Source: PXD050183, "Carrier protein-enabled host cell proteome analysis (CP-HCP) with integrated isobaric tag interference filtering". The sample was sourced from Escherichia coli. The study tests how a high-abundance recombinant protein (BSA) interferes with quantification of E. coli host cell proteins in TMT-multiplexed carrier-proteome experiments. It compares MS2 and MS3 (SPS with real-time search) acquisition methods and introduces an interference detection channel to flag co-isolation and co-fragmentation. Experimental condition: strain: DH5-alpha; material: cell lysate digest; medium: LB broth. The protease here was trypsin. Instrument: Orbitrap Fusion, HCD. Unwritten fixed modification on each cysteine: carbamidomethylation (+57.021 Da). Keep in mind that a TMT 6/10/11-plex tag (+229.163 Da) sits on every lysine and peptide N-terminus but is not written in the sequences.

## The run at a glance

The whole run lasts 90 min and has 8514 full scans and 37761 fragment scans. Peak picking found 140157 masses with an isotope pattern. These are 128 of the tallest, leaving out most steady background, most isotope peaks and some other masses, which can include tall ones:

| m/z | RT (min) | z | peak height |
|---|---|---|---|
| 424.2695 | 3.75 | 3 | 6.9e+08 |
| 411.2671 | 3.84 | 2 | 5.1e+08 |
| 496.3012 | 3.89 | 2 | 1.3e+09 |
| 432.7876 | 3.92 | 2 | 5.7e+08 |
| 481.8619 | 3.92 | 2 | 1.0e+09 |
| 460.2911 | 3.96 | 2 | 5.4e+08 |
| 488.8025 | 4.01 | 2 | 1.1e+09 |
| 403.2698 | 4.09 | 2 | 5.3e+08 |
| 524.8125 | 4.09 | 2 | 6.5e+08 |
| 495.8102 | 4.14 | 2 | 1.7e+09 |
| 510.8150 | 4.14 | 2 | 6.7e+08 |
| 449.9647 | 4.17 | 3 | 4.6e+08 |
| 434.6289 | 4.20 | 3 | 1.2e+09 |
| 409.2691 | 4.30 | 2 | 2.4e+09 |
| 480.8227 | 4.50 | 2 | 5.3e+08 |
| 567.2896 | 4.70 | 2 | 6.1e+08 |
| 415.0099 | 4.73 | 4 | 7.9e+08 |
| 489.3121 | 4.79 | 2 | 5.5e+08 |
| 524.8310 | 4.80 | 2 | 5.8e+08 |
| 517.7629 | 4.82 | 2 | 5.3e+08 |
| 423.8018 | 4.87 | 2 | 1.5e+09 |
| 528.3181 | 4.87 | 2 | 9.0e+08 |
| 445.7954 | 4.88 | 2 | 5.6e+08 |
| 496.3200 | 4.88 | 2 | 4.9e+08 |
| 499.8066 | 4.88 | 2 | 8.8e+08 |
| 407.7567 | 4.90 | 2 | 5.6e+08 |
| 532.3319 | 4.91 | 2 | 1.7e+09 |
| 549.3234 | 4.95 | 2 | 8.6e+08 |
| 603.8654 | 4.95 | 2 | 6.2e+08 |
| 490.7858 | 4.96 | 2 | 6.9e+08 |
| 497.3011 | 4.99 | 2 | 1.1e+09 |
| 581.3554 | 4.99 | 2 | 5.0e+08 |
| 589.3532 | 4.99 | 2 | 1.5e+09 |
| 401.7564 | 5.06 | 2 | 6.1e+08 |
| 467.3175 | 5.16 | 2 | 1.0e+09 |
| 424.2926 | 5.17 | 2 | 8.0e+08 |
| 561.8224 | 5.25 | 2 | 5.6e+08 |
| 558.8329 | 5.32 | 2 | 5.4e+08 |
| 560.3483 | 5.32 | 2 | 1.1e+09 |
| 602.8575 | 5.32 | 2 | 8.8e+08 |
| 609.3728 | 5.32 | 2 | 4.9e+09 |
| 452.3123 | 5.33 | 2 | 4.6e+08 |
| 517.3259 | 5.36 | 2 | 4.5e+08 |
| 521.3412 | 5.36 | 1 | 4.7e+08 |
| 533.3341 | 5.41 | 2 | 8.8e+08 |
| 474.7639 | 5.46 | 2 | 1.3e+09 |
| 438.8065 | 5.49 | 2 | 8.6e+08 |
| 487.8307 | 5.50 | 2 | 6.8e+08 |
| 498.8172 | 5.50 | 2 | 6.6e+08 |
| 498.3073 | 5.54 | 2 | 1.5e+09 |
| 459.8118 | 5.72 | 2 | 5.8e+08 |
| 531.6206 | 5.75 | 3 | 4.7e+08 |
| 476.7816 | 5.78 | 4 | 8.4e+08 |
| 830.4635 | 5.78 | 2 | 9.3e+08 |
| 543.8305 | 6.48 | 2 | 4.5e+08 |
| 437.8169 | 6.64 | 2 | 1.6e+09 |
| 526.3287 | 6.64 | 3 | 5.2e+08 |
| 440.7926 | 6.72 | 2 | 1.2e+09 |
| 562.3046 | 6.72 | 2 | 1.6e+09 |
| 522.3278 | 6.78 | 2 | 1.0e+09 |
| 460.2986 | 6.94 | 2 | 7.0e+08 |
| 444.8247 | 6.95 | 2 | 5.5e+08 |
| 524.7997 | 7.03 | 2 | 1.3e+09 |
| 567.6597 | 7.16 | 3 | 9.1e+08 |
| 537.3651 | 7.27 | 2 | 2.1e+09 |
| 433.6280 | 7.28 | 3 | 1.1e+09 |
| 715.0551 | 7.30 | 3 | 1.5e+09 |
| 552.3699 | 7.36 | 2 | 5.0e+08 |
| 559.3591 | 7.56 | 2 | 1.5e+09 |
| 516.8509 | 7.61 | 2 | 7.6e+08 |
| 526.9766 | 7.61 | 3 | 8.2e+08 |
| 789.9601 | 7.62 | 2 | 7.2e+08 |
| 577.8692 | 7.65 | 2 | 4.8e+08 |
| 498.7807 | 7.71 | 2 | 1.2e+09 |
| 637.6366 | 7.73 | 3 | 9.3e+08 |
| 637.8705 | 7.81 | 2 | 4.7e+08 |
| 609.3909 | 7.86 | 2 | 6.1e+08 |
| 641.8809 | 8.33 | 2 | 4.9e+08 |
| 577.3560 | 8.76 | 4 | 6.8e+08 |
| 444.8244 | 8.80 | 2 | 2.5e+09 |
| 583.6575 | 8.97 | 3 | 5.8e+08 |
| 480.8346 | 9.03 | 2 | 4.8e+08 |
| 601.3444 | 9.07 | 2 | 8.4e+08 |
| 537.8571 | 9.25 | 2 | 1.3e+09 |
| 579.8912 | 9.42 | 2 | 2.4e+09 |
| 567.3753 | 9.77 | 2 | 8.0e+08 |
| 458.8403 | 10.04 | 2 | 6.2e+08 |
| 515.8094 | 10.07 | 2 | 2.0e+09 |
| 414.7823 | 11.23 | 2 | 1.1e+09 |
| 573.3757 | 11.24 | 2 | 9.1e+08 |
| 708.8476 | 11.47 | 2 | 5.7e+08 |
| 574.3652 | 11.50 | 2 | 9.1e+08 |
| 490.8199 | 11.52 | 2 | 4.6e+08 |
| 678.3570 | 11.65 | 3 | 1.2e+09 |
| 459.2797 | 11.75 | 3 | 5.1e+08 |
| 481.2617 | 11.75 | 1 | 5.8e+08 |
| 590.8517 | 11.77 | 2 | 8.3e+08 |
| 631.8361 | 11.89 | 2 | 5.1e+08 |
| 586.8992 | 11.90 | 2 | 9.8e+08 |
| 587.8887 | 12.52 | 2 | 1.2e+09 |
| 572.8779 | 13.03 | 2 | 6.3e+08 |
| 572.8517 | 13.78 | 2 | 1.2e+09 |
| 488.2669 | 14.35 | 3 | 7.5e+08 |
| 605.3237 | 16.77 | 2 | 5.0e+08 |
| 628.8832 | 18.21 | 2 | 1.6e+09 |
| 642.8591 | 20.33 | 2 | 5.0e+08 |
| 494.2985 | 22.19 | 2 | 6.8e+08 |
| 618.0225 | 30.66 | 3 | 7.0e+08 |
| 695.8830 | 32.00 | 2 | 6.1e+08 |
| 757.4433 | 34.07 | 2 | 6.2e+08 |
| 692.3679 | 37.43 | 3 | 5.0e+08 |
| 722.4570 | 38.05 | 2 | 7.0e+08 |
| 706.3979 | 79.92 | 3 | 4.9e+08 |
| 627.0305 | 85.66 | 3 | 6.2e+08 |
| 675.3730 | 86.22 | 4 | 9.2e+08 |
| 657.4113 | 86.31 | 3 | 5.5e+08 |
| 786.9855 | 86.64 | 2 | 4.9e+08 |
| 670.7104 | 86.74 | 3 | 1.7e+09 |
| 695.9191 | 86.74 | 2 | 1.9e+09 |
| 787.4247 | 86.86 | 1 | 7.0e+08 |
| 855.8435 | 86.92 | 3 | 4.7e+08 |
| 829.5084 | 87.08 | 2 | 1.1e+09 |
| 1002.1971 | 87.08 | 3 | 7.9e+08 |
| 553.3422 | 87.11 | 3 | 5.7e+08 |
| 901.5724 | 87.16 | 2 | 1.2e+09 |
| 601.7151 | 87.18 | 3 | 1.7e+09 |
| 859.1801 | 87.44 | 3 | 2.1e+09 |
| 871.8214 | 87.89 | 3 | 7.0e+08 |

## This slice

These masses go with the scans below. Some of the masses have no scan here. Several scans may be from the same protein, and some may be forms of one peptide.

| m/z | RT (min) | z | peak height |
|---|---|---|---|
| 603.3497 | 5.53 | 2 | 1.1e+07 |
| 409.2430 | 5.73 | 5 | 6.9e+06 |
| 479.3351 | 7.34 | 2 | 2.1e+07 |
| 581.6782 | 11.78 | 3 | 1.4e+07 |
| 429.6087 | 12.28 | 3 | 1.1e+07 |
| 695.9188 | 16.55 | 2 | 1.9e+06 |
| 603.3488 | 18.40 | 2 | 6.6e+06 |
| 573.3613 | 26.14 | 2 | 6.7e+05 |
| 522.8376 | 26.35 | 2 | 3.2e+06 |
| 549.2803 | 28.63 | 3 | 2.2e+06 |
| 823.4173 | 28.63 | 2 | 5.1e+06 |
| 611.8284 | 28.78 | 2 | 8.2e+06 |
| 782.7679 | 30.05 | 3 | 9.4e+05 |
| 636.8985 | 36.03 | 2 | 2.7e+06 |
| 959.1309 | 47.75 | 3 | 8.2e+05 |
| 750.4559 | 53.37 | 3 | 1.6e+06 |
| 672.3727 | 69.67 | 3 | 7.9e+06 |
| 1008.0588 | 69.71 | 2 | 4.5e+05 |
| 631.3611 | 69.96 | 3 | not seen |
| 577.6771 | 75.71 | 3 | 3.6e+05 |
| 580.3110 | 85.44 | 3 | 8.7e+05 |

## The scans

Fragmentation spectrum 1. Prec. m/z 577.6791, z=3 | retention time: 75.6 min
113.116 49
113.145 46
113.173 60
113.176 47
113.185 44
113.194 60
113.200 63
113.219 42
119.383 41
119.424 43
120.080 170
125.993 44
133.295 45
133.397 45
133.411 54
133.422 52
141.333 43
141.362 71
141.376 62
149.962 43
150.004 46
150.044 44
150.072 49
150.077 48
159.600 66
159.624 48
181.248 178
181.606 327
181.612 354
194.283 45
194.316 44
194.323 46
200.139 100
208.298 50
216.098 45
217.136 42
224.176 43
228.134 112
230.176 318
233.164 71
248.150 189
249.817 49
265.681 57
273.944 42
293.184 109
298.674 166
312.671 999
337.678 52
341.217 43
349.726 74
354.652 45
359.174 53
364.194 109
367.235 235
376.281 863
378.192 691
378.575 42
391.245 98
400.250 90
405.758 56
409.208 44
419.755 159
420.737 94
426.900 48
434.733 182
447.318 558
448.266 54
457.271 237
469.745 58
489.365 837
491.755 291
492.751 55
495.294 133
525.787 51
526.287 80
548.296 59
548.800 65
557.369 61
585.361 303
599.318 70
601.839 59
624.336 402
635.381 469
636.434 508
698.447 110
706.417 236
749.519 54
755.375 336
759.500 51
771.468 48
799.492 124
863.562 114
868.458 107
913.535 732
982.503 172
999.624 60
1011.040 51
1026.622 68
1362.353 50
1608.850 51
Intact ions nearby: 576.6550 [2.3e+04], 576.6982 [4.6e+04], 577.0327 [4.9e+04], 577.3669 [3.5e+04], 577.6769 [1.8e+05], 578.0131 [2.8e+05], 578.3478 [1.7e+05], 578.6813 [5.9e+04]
Hits: {"HQEMLNLFLK": "99%"}
Annotation: imm F (120.080), b2(2+) (248.150), b3(2+) (312.671), b1 (367.235), y1 (376.281), b4(2+) (378.192), b5(2+) (434.733), y2 (489.365), b6(2+) (491.755), b2 (495.294), b7(2+) (548.296), b7(2+) 13C (548.800), b3 (624.336), y3 (636.434), y4 (749.519), b4 (755.375), y5 (863.562), b5 (868.458), b6 (982.503)

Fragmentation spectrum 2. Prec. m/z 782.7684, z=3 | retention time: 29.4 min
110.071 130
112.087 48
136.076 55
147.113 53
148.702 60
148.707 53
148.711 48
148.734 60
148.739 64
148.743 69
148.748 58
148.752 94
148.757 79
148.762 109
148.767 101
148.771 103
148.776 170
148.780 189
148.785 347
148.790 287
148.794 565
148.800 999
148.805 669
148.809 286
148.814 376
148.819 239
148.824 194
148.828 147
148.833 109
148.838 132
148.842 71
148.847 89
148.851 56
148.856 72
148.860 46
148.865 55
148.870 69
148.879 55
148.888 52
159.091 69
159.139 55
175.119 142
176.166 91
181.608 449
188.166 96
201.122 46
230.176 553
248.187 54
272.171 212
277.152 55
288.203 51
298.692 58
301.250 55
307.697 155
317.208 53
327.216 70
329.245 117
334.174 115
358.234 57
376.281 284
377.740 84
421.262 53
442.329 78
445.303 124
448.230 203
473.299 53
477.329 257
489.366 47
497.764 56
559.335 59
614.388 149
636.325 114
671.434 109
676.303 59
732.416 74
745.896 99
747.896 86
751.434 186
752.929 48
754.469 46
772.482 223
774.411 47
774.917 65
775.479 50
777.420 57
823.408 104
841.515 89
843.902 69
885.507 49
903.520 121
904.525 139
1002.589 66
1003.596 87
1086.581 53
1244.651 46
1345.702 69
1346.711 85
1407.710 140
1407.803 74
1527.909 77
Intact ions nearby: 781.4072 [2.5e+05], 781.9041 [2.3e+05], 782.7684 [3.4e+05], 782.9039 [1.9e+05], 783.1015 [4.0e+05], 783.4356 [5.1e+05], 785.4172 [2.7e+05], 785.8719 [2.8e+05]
Hits: {"VLTQTMVTSADEGGLHTK": "99%"}
Annotation: imm H (110.071), y3-H2O(2+) (298.692), a1 (301.250), y3(2+) (307.697), b1 (329.245), y1 (376.281), y6(2+) (421.262), b2 (442.329), y2 (477.329), y3 (614.388), b4 (671.434), b5-H2O (754.469), b5 (772.482), y6 (841.515), b6-H2O (885.507), b6 (903.520), b6 13C (904.525), b7 (1002.589)

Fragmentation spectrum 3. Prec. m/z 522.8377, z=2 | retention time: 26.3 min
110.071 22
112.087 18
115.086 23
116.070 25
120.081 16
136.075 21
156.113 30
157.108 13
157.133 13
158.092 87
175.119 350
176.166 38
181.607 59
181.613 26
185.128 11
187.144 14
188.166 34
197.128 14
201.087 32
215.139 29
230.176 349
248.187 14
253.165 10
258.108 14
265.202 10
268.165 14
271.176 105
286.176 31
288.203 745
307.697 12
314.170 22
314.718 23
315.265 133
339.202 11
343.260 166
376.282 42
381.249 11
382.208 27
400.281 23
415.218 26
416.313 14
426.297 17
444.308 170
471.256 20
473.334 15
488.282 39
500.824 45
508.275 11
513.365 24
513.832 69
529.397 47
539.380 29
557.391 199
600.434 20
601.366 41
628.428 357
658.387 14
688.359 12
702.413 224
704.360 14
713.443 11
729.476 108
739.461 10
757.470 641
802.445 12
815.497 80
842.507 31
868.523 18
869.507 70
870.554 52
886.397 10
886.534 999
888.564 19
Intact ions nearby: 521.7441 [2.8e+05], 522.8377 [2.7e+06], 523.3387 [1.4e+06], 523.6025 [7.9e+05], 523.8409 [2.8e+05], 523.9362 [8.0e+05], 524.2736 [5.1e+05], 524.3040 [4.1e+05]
Hits: {"ITIAELR": "98%"}
Annotation: imm R-NH3 (112.087), y1-H2O (157.108), int IA-CO (157.133), y1-NH3 (158.092), y1 (175.119), int IA (185.128), int TI-CO (187.144), int TI-H2O (197.128), int AE (201.087), int TI (215.139), int TIA-H2O (268.165), y2-NH3 (271.176), int TIA (286.176), y2 (288.203), int IAE (314.170), a1 (315.265), b1 (343.260), int TIAE (415.218), a2 (416.313), b2-H2O (426.297), b2 (444.308), y4-NH3 (471.256), y4 (488.282), precursor-H2O(2+) (513.832), a3 (529.397), b3-H2O (539.380), b3 (557.391), a4 (600.434), y5 (601.366), b4 (628.428), y6 (702.413), a5 (729.476), b5-H2O (739.461), b5 (757.470), b6 (870.554)

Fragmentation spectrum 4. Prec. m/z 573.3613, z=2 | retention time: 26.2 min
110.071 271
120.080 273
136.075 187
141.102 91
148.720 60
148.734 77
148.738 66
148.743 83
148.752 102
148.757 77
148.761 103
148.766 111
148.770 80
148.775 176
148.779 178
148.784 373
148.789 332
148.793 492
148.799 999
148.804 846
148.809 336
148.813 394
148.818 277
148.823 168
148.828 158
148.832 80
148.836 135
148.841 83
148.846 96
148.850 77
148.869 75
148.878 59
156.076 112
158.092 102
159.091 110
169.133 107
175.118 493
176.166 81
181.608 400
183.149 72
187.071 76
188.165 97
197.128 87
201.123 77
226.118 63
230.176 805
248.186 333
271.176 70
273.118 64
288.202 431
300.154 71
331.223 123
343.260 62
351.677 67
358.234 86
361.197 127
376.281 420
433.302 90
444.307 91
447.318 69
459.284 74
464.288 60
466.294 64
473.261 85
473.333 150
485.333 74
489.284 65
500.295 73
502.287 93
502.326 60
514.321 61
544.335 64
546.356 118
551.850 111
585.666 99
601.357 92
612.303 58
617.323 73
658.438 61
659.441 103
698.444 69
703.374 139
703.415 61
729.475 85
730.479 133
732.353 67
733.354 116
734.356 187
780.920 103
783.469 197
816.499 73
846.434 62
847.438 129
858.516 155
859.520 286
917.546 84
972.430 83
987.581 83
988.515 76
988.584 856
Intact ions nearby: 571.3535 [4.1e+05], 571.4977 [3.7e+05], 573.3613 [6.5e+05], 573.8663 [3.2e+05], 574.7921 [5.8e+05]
Against scan 3, the neutral mass is about 101.05 Da heavier. Recurring here: scan 3's y1, y2 and y5. Shifted by that mass: scan 3's b1 to 444.307 (b2 here), b3 to 658.438 (b4 here), b4 to 729.475 (b5 here), b5 to 858.516 (b6 here).
Hits: {"TITIAELR": "90%"}
Annotation: y1-NH3 (158.092), y1 (175.118), y2-NH3 (271.176), y2 (288.202), b1 (331.223), b2 (444.307), y5 (601.357), b4 (658.438), b5 (729.475), b6 (858.516)

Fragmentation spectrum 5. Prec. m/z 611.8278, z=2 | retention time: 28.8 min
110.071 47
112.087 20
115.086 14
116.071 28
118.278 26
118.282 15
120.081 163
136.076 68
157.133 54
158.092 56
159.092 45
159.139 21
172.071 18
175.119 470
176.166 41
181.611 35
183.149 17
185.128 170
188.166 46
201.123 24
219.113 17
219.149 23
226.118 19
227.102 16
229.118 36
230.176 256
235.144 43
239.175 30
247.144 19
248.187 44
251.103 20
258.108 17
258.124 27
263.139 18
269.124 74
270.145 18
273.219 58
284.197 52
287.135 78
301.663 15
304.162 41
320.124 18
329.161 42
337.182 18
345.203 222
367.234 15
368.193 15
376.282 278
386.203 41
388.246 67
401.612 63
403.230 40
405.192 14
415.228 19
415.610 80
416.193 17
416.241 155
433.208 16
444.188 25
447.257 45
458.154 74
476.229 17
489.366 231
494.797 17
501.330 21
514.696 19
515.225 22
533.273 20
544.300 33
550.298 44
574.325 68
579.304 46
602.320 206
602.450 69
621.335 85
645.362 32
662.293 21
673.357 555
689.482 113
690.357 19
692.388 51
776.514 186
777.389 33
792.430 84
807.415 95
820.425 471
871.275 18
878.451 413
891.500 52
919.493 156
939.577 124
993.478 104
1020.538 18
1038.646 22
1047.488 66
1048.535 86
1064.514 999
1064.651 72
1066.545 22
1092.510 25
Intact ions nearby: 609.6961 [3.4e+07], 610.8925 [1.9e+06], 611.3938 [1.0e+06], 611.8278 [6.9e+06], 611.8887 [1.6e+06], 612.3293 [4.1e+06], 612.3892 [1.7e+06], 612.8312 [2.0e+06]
Hits: {"DAWAFVER": "99%"}
Annotation: imm R-NH3 (112.087), imm F (120.081), y1-NH3 (158.092), imm W (159.092), y1 (175.119), int VE-CO (201.123), int AF (219.113), int FV-CO (219.149), int VE (229.118), int FV (247.144), int AW (258.124), y2-NH3 (287.135), y2 (304.162), int AWA (329.161), b1 (345.203), y3-NH3 (386.203), a2 (388.246), y3 (403.230), int WAF (405.192), b2 (416.241), int AWAF (476.229), y4-NH3 (533.273), y4 (550.298), a3 (574.325), b3 (602.320), y5 (621.335), a4 (645.362), b4 (673.357), a5 (792.430), y6 (807.415), b5 (820.425), y7 (878.451), a6 (891.500), b6 (919.493), a7 (1020.538), b7 (1048.535)

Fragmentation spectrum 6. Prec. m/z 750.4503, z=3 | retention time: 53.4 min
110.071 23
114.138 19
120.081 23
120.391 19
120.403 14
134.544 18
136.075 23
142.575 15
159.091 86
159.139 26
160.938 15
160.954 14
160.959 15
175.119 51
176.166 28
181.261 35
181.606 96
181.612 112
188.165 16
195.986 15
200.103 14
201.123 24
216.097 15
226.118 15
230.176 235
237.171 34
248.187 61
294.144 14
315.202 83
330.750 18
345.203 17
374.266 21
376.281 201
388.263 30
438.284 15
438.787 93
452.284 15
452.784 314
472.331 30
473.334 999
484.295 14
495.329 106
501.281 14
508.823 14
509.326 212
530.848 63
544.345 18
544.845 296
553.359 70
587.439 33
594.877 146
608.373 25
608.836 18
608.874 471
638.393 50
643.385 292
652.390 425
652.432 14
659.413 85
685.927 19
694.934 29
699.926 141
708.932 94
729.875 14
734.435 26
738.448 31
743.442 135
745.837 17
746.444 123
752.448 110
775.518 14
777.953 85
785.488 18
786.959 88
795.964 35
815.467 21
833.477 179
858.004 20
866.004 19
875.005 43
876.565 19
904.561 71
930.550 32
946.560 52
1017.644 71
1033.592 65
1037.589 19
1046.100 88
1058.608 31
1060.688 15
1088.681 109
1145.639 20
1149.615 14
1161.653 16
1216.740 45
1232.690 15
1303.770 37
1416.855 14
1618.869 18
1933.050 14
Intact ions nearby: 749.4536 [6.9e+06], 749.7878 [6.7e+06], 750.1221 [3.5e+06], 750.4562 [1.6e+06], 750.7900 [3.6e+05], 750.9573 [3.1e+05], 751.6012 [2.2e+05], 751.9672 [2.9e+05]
Hits: {"KTSELAQSLSSWPK": "99%"}
Annotation: imm W (159.091), int AQ (200.103), int SL (201.123), int QS (216.097), y2(2+) (237.171), y1 (376.281), b3(2+) (388.263), b4(2+) (452.784), y2 (473.334), b5(2+) (509.326), b6(2+) (544.845), b1 (587.439), b7(2+) (608.874), b8-H2O(2+) (643.385), b8(2+) (652.390), y3 (659.413), b9-H2O(2+) (699.926), b9(2+) (708.932), b10-H2O(2+) (743.442), y4 (746.444), b10(2+) (752.448), b3 (775.518), b11-H2O(2+) (786.959), b11(2+) (795.964), y5-H2O (815.467), y5 (833.477), a4 (876.565), b4 (904.561), y6 (946.560), b5 (1017.644), y7 (1033.592), a6 (1060.688), b6 (1088.681), y8 (1161.653), b7 (1216.740), y9 (1232.690), b8 (1303.770), b9 (1416.855)

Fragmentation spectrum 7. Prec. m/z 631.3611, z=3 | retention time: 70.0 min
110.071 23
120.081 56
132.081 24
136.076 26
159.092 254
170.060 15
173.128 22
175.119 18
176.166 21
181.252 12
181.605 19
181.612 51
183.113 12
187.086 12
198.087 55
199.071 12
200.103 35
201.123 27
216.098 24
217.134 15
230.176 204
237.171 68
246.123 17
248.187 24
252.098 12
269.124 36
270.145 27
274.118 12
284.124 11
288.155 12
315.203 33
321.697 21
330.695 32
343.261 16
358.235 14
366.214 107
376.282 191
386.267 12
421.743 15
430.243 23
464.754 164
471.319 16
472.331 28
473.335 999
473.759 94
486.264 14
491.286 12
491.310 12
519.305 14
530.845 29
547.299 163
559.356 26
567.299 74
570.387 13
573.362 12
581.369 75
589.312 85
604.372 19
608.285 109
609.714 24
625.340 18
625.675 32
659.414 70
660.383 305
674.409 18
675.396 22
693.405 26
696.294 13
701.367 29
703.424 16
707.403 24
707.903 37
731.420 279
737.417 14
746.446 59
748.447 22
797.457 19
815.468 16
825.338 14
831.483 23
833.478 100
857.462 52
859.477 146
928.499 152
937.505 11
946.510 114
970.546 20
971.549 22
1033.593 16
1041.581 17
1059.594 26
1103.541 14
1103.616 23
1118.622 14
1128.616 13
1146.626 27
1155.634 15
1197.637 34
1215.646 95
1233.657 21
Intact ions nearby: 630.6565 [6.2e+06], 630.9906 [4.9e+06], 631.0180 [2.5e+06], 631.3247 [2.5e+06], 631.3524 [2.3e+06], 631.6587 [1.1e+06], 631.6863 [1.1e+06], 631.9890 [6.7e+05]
Compared with scan 6, this peptide measures about 357.27 Da lighter. The peaks in common include that scan's y1, y2, y2(2+), y3, y4, y5 and y7. Shifted by that mass: that scan's b4 to 547.299 (b3 here), b5 to 660.383 (b4 here), b6 to 731.420 (b5 here), b7 to 859.477 (b6 here), b8 to 946.510 (b7 here).
Hits: {"TSELAQSLSSWPK": "99%"}
Annotation: imm W (159.092), int SL-CO (173.128), int SL-H2O (183.113), int QS-H2O (198.087), int AQ (200.103), int SL (201.123), int QS (216.098), y2(2+) (237.171), int SW-CO (246.123), int SLS-H2O (270.145), int SW (274.118), int SLS (288.155), y3-NH3(2+) (321.697), y1 (376.282), y2 (473.335), a3 (519.305), b3 (547.299), y3 (659.414), b4 (660.383), a5 (703.424), b5 (731.420), y4 (746.446), y5-H2O (815.468), a6 (831.483), y5 (833.478), b6 (859.477), b7-H2O (928.499), b7 (946.510), y7 (1033.593), b8-H2O (1041.581), b8 (1059.594), b9-H2O (1128.616), b9 (1146.626), b10-H2O (1215.646), b10 (1233.657)

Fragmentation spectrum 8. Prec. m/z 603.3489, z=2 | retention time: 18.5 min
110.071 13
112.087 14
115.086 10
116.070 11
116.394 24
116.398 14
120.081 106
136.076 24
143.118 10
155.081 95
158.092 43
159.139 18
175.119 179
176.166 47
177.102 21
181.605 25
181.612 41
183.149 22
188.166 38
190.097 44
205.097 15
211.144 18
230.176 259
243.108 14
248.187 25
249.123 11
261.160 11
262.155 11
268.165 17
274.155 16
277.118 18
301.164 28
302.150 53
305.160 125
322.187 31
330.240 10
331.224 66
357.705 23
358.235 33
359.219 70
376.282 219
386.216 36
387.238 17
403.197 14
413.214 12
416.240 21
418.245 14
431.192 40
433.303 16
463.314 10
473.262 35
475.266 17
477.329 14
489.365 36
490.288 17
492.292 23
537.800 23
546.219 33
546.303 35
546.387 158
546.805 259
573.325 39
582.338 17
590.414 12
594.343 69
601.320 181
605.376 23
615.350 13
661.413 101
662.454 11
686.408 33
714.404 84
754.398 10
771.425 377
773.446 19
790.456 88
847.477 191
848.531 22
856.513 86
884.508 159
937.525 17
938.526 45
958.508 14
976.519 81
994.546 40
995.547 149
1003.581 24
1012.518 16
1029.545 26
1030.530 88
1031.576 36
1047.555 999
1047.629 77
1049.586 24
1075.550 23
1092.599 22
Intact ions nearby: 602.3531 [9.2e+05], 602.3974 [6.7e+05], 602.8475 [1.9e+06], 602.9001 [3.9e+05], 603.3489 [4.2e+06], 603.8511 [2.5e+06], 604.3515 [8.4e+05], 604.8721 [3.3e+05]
Hits: {"EGGQLGIFR": "99%"}
Annotation: imm R-NH3 (112.087), imm F (120.081), y1-NH3 (158.092), y1 (175.119), int GGQ (243.108), y2-NH3 (305.160), y2 (322.187), a1 (331.224), b1 (359.219), b2 (416.240), y3-NH3 (418.245), b3 (473.262), y4-NH3 (475.266), y4 (492.292), a4 (573.325), precursor-H2O(2+) (594.343), b4 (601.320), y5 (605.376), a5 (686.408), b5 (714.404), b6-NH3 (754.398), b6 (771.425), y7-NH3 (773.446), y7 (790.456), y8 (847.477), a7 (856.513), b7 (884.508), a8 (1003.581), b8 (1031.576)

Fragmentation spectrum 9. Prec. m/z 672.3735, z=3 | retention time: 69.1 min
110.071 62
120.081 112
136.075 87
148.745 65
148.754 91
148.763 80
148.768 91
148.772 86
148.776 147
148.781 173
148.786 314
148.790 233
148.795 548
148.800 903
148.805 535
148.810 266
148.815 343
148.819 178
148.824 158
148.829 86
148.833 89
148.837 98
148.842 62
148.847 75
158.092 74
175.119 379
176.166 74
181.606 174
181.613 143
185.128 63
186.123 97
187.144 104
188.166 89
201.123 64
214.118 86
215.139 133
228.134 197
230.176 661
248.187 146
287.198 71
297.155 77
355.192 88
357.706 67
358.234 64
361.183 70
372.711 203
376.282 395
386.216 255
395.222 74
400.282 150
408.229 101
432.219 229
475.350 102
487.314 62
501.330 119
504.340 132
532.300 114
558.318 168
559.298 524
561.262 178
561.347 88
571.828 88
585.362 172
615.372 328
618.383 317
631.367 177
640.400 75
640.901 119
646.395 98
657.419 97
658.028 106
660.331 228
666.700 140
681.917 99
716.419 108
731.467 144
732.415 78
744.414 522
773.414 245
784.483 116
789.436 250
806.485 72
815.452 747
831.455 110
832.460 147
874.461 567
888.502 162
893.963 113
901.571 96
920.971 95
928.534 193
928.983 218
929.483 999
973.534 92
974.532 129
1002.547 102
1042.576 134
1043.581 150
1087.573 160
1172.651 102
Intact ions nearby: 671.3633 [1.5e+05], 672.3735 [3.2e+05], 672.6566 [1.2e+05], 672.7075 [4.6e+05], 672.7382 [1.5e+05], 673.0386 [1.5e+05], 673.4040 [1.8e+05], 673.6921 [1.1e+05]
Hits: {"GLTNEALNVTLVEAGER": "99%"}
Annotation: y1-NH3 (158.092), y1 (175.119), y3 (361.183), b2 (400.282), y4 (432.219), b3 (501.330), y5 (561.262), b4 (615.372), y6 (660.331), precursor-NH3(3+) (666.700), a5 (716.419), b5 (744.414), y7 (773.414), b6 (815.452), y8 (874.461), b7 (928.534), y9 (973.534), b8 (1042.576), b8 13C (1043.581), y10 (1087.573)

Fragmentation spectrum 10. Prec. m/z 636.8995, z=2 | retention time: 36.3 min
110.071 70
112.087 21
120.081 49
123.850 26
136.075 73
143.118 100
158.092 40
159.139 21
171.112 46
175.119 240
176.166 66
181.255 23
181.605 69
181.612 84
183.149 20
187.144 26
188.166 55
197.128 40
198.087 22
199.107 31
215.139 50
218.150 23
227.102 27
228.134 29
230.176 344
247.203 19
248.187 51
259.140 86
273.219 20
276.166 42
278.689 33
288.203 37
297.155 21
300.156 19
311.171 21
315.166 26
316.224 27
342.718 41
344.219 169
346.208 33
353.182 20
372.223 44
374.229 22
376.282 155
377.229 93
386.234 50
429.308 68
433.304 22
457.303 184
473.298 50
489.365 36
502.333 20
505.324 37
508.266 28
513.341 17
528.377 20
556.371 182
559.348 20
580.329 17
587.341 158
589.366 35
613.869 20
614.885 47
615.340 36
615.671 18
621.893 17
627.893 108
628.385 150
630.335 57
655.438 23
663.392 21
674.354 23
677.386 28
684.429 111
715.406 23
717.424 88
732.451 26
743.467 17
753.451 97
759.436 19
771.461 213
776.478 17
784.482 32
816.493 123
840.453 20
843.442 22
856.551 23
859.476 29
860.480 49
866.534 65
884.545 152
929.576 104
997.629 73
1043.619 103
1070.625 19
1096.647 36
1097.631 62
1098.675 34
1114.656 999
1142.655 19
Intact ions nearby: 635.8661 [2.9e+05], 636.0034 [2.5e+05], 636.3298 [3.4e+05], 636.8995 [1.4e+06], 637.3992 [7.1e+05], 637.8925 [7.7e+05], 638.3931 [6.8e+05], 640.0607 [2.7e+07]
Hits: {"NLVQSIITR": "99%"}
Annotation: imm R-NH3 (112.087), y1-NH3 (158.092), y1 (175.119), y2-NH3 (259.140), y2 (276.166), int VQS-H2O (297.155), int VQS (315.166), a1 (316.224), b1 (344.219), y3-NH3 (372.223), a2 (429.308), b2 (457.303), y4 (502.333), a3 (528.377), b3 (556.371), y5 (589.366), precursor-H2O(2+) (627.893), precursor-NH3(2+) (628.385), b4 (684.429), y6 (717.424), a5 (743.467), b5-H2O (753.451), b5 (771.461), y7 (816.493), a6 (856.551), b6-H2O (866.534), b6 (884.545), y8 (929.576), b7 (997.629), b8 (1098.675)

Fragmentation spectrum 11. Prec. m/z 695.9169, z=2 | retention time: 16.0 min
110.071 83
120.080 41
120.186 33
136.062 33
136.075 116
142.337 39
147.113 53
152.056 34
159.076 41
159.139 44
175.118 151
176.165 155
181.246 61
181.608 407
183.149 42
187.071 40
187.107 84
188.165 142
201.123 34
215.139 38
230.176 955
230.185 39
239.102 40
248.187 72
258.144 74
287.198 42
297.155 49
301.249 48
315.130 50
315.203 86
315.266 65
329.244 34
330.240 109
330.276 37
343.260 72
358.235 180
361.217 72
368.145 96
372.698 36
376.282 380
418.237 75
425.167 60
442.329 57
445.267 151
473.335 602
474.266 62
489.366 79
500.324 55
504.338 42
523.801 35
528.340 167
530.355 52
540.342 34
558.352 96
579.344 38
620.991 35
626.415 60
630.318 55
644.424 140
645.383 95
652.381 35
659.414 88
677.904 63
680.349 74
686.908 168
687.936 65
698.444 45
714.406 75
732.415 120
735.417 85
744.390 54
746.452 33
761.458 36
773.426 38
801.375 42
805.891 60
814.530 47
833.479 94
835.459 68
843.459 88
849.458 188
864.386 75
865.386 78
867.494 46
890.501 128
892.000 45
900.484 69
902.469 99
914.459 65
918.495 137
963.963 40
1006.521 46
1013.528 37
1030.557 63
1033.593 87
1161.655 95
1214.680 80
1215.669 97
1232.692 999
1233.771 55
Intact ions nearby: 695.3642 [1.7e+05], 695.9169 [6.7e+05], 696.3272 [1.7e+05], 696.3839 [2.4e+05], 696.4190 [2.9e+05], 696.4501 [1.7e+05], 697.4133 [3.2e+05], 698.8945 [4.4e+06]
Relative to scan 7, the neutral mass is about 501.24 Da lighter. Shared peaks include that scan's y1, y2, y3, y4, y5 and y7. Moved by the same mass: that scan's b6 to 358.235 (b1 here), b7 to 445.267 (b2 here), b8 to 558.352 (b3 here), b9 to 645.383 (b4 here), b10 to 732.415 (b5 here).
Hits: {"QSLSSWPK": "99%"}
Annotation: a1 (330.240), b1 (358.235), y1 (376.282), b2 (445.267), y2 (473.335), a3 (530.355), b3-H2O (540.342), b3 (558.352), b4 (645.383), y3 (659.414), precursor-H2O(2+) (686.908), b5-H2O (714.406), b5 (732.415), y4 (746.452), y5 (833.479), a6 (890.501), b6-H2O (900.484), b6 (918.495), y7 (1033.593)

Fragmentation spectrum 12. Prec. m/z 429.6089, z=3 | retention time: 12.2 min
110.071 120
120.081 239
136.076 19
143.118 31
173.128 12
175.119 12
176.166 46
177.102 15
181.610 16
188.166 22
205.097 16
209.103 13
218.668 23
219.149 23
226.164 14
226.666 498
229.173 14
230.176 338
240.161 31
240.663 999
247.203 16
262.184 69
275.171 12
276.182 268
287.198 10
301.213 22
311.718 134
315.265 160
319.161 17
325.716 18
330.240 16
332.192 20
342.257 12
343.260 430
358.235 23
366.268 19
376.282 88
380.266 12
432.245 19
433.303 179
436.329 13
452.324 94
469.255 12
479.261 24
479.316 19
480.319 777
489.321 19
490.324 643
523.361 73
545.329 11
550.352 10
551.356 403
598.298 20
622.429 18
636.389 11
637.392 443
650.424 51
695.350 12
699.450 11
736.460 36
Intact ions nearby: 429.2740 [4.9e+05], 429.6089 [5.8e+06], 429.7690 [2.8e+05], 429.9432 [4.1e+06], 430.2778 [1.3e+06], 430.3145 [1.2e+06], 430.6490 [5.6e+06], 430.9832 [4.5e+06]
Hits: {"IHAVFGGK": "99%"}
Annotation: imm H (110.071), imm F (120.081), b2(2+) (240.663), b3(2+) (276.182), a1 (315.265), b4(2+) (325.716), b1 (343.260), y1 (376.282), y2 (433.303), a2 (452.324), b2 (480.319), y3 (490.324), a3 (523.361), b3 (551.356), a4 (622.429), y4 (637.392), b4 (650.424), y5 (736.460)

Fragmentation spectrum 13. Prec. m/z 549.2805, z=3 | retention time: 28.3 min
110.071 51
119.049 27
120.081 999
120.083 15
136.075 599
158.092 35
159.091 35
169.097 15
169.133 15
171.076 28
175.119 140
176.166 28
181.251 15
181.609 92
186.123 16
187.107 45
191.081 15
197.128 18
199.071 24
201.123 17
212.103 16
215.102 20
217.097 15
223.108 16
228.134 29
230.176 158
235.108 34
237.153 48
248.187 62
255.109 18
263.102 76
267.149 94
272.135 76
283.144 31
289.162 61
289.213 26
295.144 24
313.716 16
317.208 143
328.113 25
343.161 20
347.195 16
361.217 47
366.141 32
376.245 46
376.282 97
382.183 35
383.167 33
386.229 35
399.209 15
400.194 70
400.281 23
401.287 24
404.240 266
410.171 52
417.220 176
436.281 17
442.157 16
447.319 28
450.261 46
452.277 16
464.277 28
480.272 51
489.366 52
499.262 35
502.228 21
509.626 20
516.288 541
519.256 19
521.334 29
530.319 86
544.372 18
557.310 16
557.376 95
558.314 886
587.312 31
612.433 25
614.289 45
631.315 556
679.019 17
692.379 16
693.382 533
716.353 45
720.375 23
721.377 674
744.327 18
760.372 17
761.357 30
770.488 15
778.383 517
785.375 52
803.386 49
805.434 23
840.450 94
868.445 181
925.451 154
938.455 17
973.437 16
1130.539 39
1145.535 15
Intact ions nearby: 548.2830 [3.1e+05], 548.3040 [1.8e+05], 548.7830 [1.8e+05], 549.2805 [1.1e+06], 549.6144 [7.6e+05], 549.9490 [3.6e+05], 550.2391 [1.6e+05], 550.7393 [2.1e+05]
Hits: {"SSPGYFFDVQNR": "99%"}
Annotation: imm F (120.081), imm Y (136.075), y1-NH3 (158.092), y1 (175.119), int DV-CO (187.107), int DV (215.102), int VQ (228.134), int FD-CO (235.108), int FD (263.102), int FF-CO (267.149), y2-NH3 (272.135), y2 (289.162), int FF (295.144), int DVQ (343.161), y3-H2O (399.209), y3-NH3 (400.194), int FFD (410.171), y3 (417.220), y4-NH3 (499.262), y4 (516.288), y5-NH3 (614.289), y5 (631.315), b5 (721.377), y6-H2O (760.372), y6-NH3 (761.357), y6 (778.383), a6 (840.450), b6 (868.445), y7 (925.451), b8 (1130.539), y9 (1145.535)

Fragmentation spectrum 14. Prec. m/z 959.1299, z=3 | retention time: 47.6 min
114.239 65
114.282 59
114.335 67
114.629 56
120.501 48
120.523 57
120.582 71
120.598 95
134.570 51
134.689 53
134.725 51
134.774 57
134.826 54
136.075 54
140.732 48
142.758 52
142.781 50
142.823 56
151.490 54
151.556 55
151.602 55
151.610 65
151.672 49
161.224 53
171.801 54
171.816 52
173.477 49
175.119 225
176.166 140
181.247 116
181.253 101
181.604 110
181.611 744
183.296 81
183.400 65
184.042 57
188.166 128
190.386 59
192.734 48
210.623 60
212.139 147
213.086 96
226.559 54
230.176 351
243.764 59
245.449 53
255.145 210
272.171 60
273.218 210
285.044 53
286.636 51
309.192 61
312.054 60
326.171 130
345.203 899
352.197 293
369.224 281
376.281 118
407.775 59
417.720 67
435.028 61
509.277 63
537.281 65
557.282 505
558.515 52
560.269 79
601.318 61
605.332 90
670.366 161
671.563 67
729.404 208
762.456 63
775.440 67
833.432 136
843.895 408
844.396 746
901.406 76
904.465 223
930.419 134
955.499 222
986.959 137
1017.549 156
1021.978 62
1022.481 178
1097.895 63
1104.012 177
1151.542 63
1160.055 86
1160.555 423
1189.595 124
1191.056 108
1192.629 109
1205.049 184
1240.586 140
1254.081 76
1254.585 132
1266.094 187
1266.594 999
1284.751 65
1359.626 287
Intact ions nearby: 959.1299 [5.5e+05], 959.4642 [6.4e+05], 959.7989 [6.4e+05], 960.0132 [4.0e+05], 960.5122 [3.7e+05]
Hits: {"DPDIYAIGDCASCPRPEGGFVPPR": "99%"}
Annotation: imm Y (136.075), y1 (175.119), y2-NH3 (255.145), y2 (272.171), int PDI (326.171), b1 (345.203), y3-NH3 (352.197), y3 (369.224), int PRPEG (537.281), b3 (557.282), int PDIYA (560.269), b4 (670.366), y7 (729.404), b5 (833.432), y15(2+) (843.895), y23(3+) (844.396), y16(2+) (901.406), b6 (904.465), y9 (955.499), b7 (1017.549), y19(2+) (1021.978), y21-NH3(2+) (1151.542), y21(2+) (1160.055), b9 (1189.595), b21(2+) (1254.081), b21(2+) 13C (1254.585), y23(2+) (1266.094)

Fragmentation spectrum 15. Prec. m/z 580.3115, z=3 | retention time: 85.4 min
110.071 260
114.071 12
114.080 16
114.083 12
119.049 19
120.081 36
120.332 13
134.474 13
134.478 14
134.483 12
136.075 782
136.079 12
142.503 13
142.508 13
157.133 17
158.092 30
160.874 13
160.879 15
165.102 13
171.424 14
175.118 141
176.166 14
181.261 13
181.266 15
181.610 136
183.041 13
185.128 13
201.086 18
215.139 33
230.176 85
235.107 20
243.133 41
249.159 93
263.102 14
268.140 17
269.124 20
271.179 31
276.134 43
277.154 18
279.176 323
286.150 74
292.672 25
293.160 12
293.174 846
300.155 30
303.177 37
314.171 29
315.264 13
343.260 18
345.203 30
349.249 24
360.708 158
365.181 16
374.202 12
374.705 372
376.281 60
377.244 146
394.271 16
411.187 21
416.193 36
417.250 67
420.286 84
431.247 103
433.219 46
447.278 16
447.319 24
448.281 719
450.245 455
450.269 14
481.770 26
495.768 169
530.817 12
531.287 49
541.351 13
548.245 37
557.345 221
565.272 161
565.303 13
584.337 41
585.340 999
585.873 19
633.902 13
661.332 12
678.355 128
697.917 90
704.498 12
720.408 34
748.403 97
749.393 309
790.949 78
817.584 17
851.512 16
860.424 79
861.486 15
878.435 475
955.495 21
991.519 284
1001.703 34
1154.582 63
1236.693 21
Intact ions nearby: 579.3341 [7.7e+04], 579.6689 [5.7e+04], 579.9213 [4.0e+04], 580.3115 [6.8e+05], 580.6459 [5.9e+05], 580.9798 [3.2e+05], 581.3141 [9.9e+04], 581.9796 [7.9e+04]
Hits: {"FAHYLEALDFQR": "99%"}
Annotation: imm H (110.071), imm F (120.081), imm Y (136.075), int AL-CO (157.133), y1-NH3 (158.092), y1 (175.118), int AL (185.128), int EA (201.086), int LE-CO (215.139), int DF-CO (235.107), int LE (243.133), int YL-CO (249.159), int DF (263.102), int FQ (276.134), int YL (277.154), y2-NH3 (286.150), b3(2+) (293.174), int ALD (300.155), y2 (303.177), int LEA (314.171), a1 (349.249), b4(2+) (374.705), b1 (377.244), a2 (420.286), b5(2+) (431.247), y3-NH3 (433.219), b2 (448.281), y3 (450.245), b6(2+) (495.768), b7(2+) (531.287), y4-NH3 (548.245), a3 (557.345), y4 (565.272), b3 (585.340), y5-NH3 (661.332), y5 (678.355), a4 (720.408), b4 (748.403), y6 (749.393), y7-H2O (860.424), b5 (861.486), y7 (878.435), y8 (991.519), y9 (1154.582)

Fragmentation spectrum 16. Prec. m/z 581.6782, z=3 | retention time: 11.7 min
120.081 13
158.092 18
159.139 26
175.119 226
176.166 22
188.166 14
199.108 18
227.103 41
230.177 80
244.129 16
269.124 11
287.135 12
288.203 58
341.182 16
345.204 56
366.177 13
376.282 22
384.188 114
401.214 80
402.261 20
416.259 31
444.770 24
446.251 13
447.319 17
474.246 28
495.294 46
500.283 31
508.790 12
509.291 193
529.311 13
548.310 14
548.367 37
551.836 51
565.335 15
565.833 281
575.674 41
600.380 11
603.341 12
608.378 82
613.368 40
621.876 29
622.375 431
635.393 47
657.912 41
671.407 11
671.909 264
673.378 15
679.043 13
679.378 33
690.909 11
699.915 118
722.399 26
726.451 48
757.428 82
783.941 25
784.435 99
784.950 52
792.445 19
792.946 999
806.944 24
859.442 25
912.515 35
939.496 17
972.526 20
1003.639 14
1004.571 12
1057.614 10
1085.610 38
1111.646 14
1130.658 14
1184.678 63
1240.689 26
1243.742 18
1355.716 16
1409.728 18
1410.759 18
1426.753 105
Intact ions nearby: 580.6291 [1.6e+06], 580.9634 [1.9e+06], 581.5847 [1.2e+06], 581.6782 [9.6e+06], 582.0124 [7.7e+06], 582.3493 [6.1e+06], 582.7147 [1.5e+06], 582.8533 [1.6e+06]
Hits: {"DEKGELLVPER": "99%"}
Annotation: y1-NH3 (158.092), y1 (175.119), int PE-CO (199.108), int PE (227.103), y2-NH3 (287.135), b1 (345.204), y3-NH3 (384.188), y3 (401.214), b3(2+) (416.259), b4(2+) (444.770), a2 (446.251), b2 (474.246), y4 (500.283), b5(2+) (509.291), b6(2+) (565.833), precursor-H2O(3+) (575.674), y5 (613.368), b7(2+) (622.375), y9(2+) (635.393), b8(2+) (671.909), int EKGE (673.378), y10-H2O(2+) (690.909), y10(2+) (699.915), y6 (726.451), b10(2+) (784.950), y8 (912.515), b6 (1130.658), b7 (1243.742)

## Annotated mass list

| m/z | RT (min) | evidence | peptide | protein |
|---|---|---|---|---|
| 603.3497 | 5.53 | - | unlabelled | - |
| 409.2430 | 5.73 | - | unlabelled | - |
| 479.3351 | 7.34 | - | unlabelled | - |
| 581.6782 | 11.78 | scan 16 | DEKGELLVPER | ndh |
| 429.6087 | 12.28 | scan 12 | IHAVFGGK | hyaB |
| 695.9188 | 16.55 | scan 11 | QSLSSWPK | hyaB |
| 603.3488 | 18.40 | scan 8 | EGGQLGIFR | hyaB |
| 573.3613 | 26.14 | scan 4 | TITIAELR | ndh |
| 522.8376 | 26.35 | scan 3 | ITIAELR | ndh |
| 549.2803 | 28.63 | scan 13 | SSPGYFFDVQNR | hyaB |
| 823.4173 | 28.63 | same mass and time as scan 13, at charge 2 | SSPGYFFDVQNR | hyaB |
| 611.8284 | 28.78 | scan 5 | DAWAFVER | hyaB |
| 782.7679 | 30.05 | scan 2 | VLTQTMVTSADEGGLHTK | ndh |
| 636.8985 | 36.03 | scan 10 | NLVQSIITR | hyaB |
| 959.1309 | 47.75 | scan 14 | DPDIYAIGDCASCPRPEGGFVPPR | ndh |
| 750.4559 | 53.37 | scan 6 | KTSELAQSLSSWPK | hyaB |
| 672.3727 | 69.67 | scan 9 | GLTNEALNVTLVEAGER | ndh |
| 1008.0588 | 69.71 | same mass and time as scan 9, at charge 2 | GLTNEALNVTLVEAGER | ndh |
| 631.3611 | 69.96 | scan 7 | TSELAQSLSSWPK | hyaB |
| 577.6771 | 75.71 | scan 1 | HQEMLNLFLK | ndh |
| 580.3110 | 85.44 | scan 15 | FAHYLEALDFQR | hyaB |

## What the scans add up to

- Scans 1, 2, 3, 4, 9, 14 and 16: 7 peptides of Type II NADH:quinone oxidoreductase (ndh, P00393). These scans cover residues 93-111, 151-160, 203-219, 243-260 and 307-330 of its 434 residues.
- Scans 5, 6, 7, 8, 10, 11, 12, 13 and 15: 9 peptides of Hydrogenase-1 large chain (hyaB, P0ACD8). These scans cover residues 67-74, 144-169, 175-183, 203-214, 219-226 and 258-266 of its 597 residues.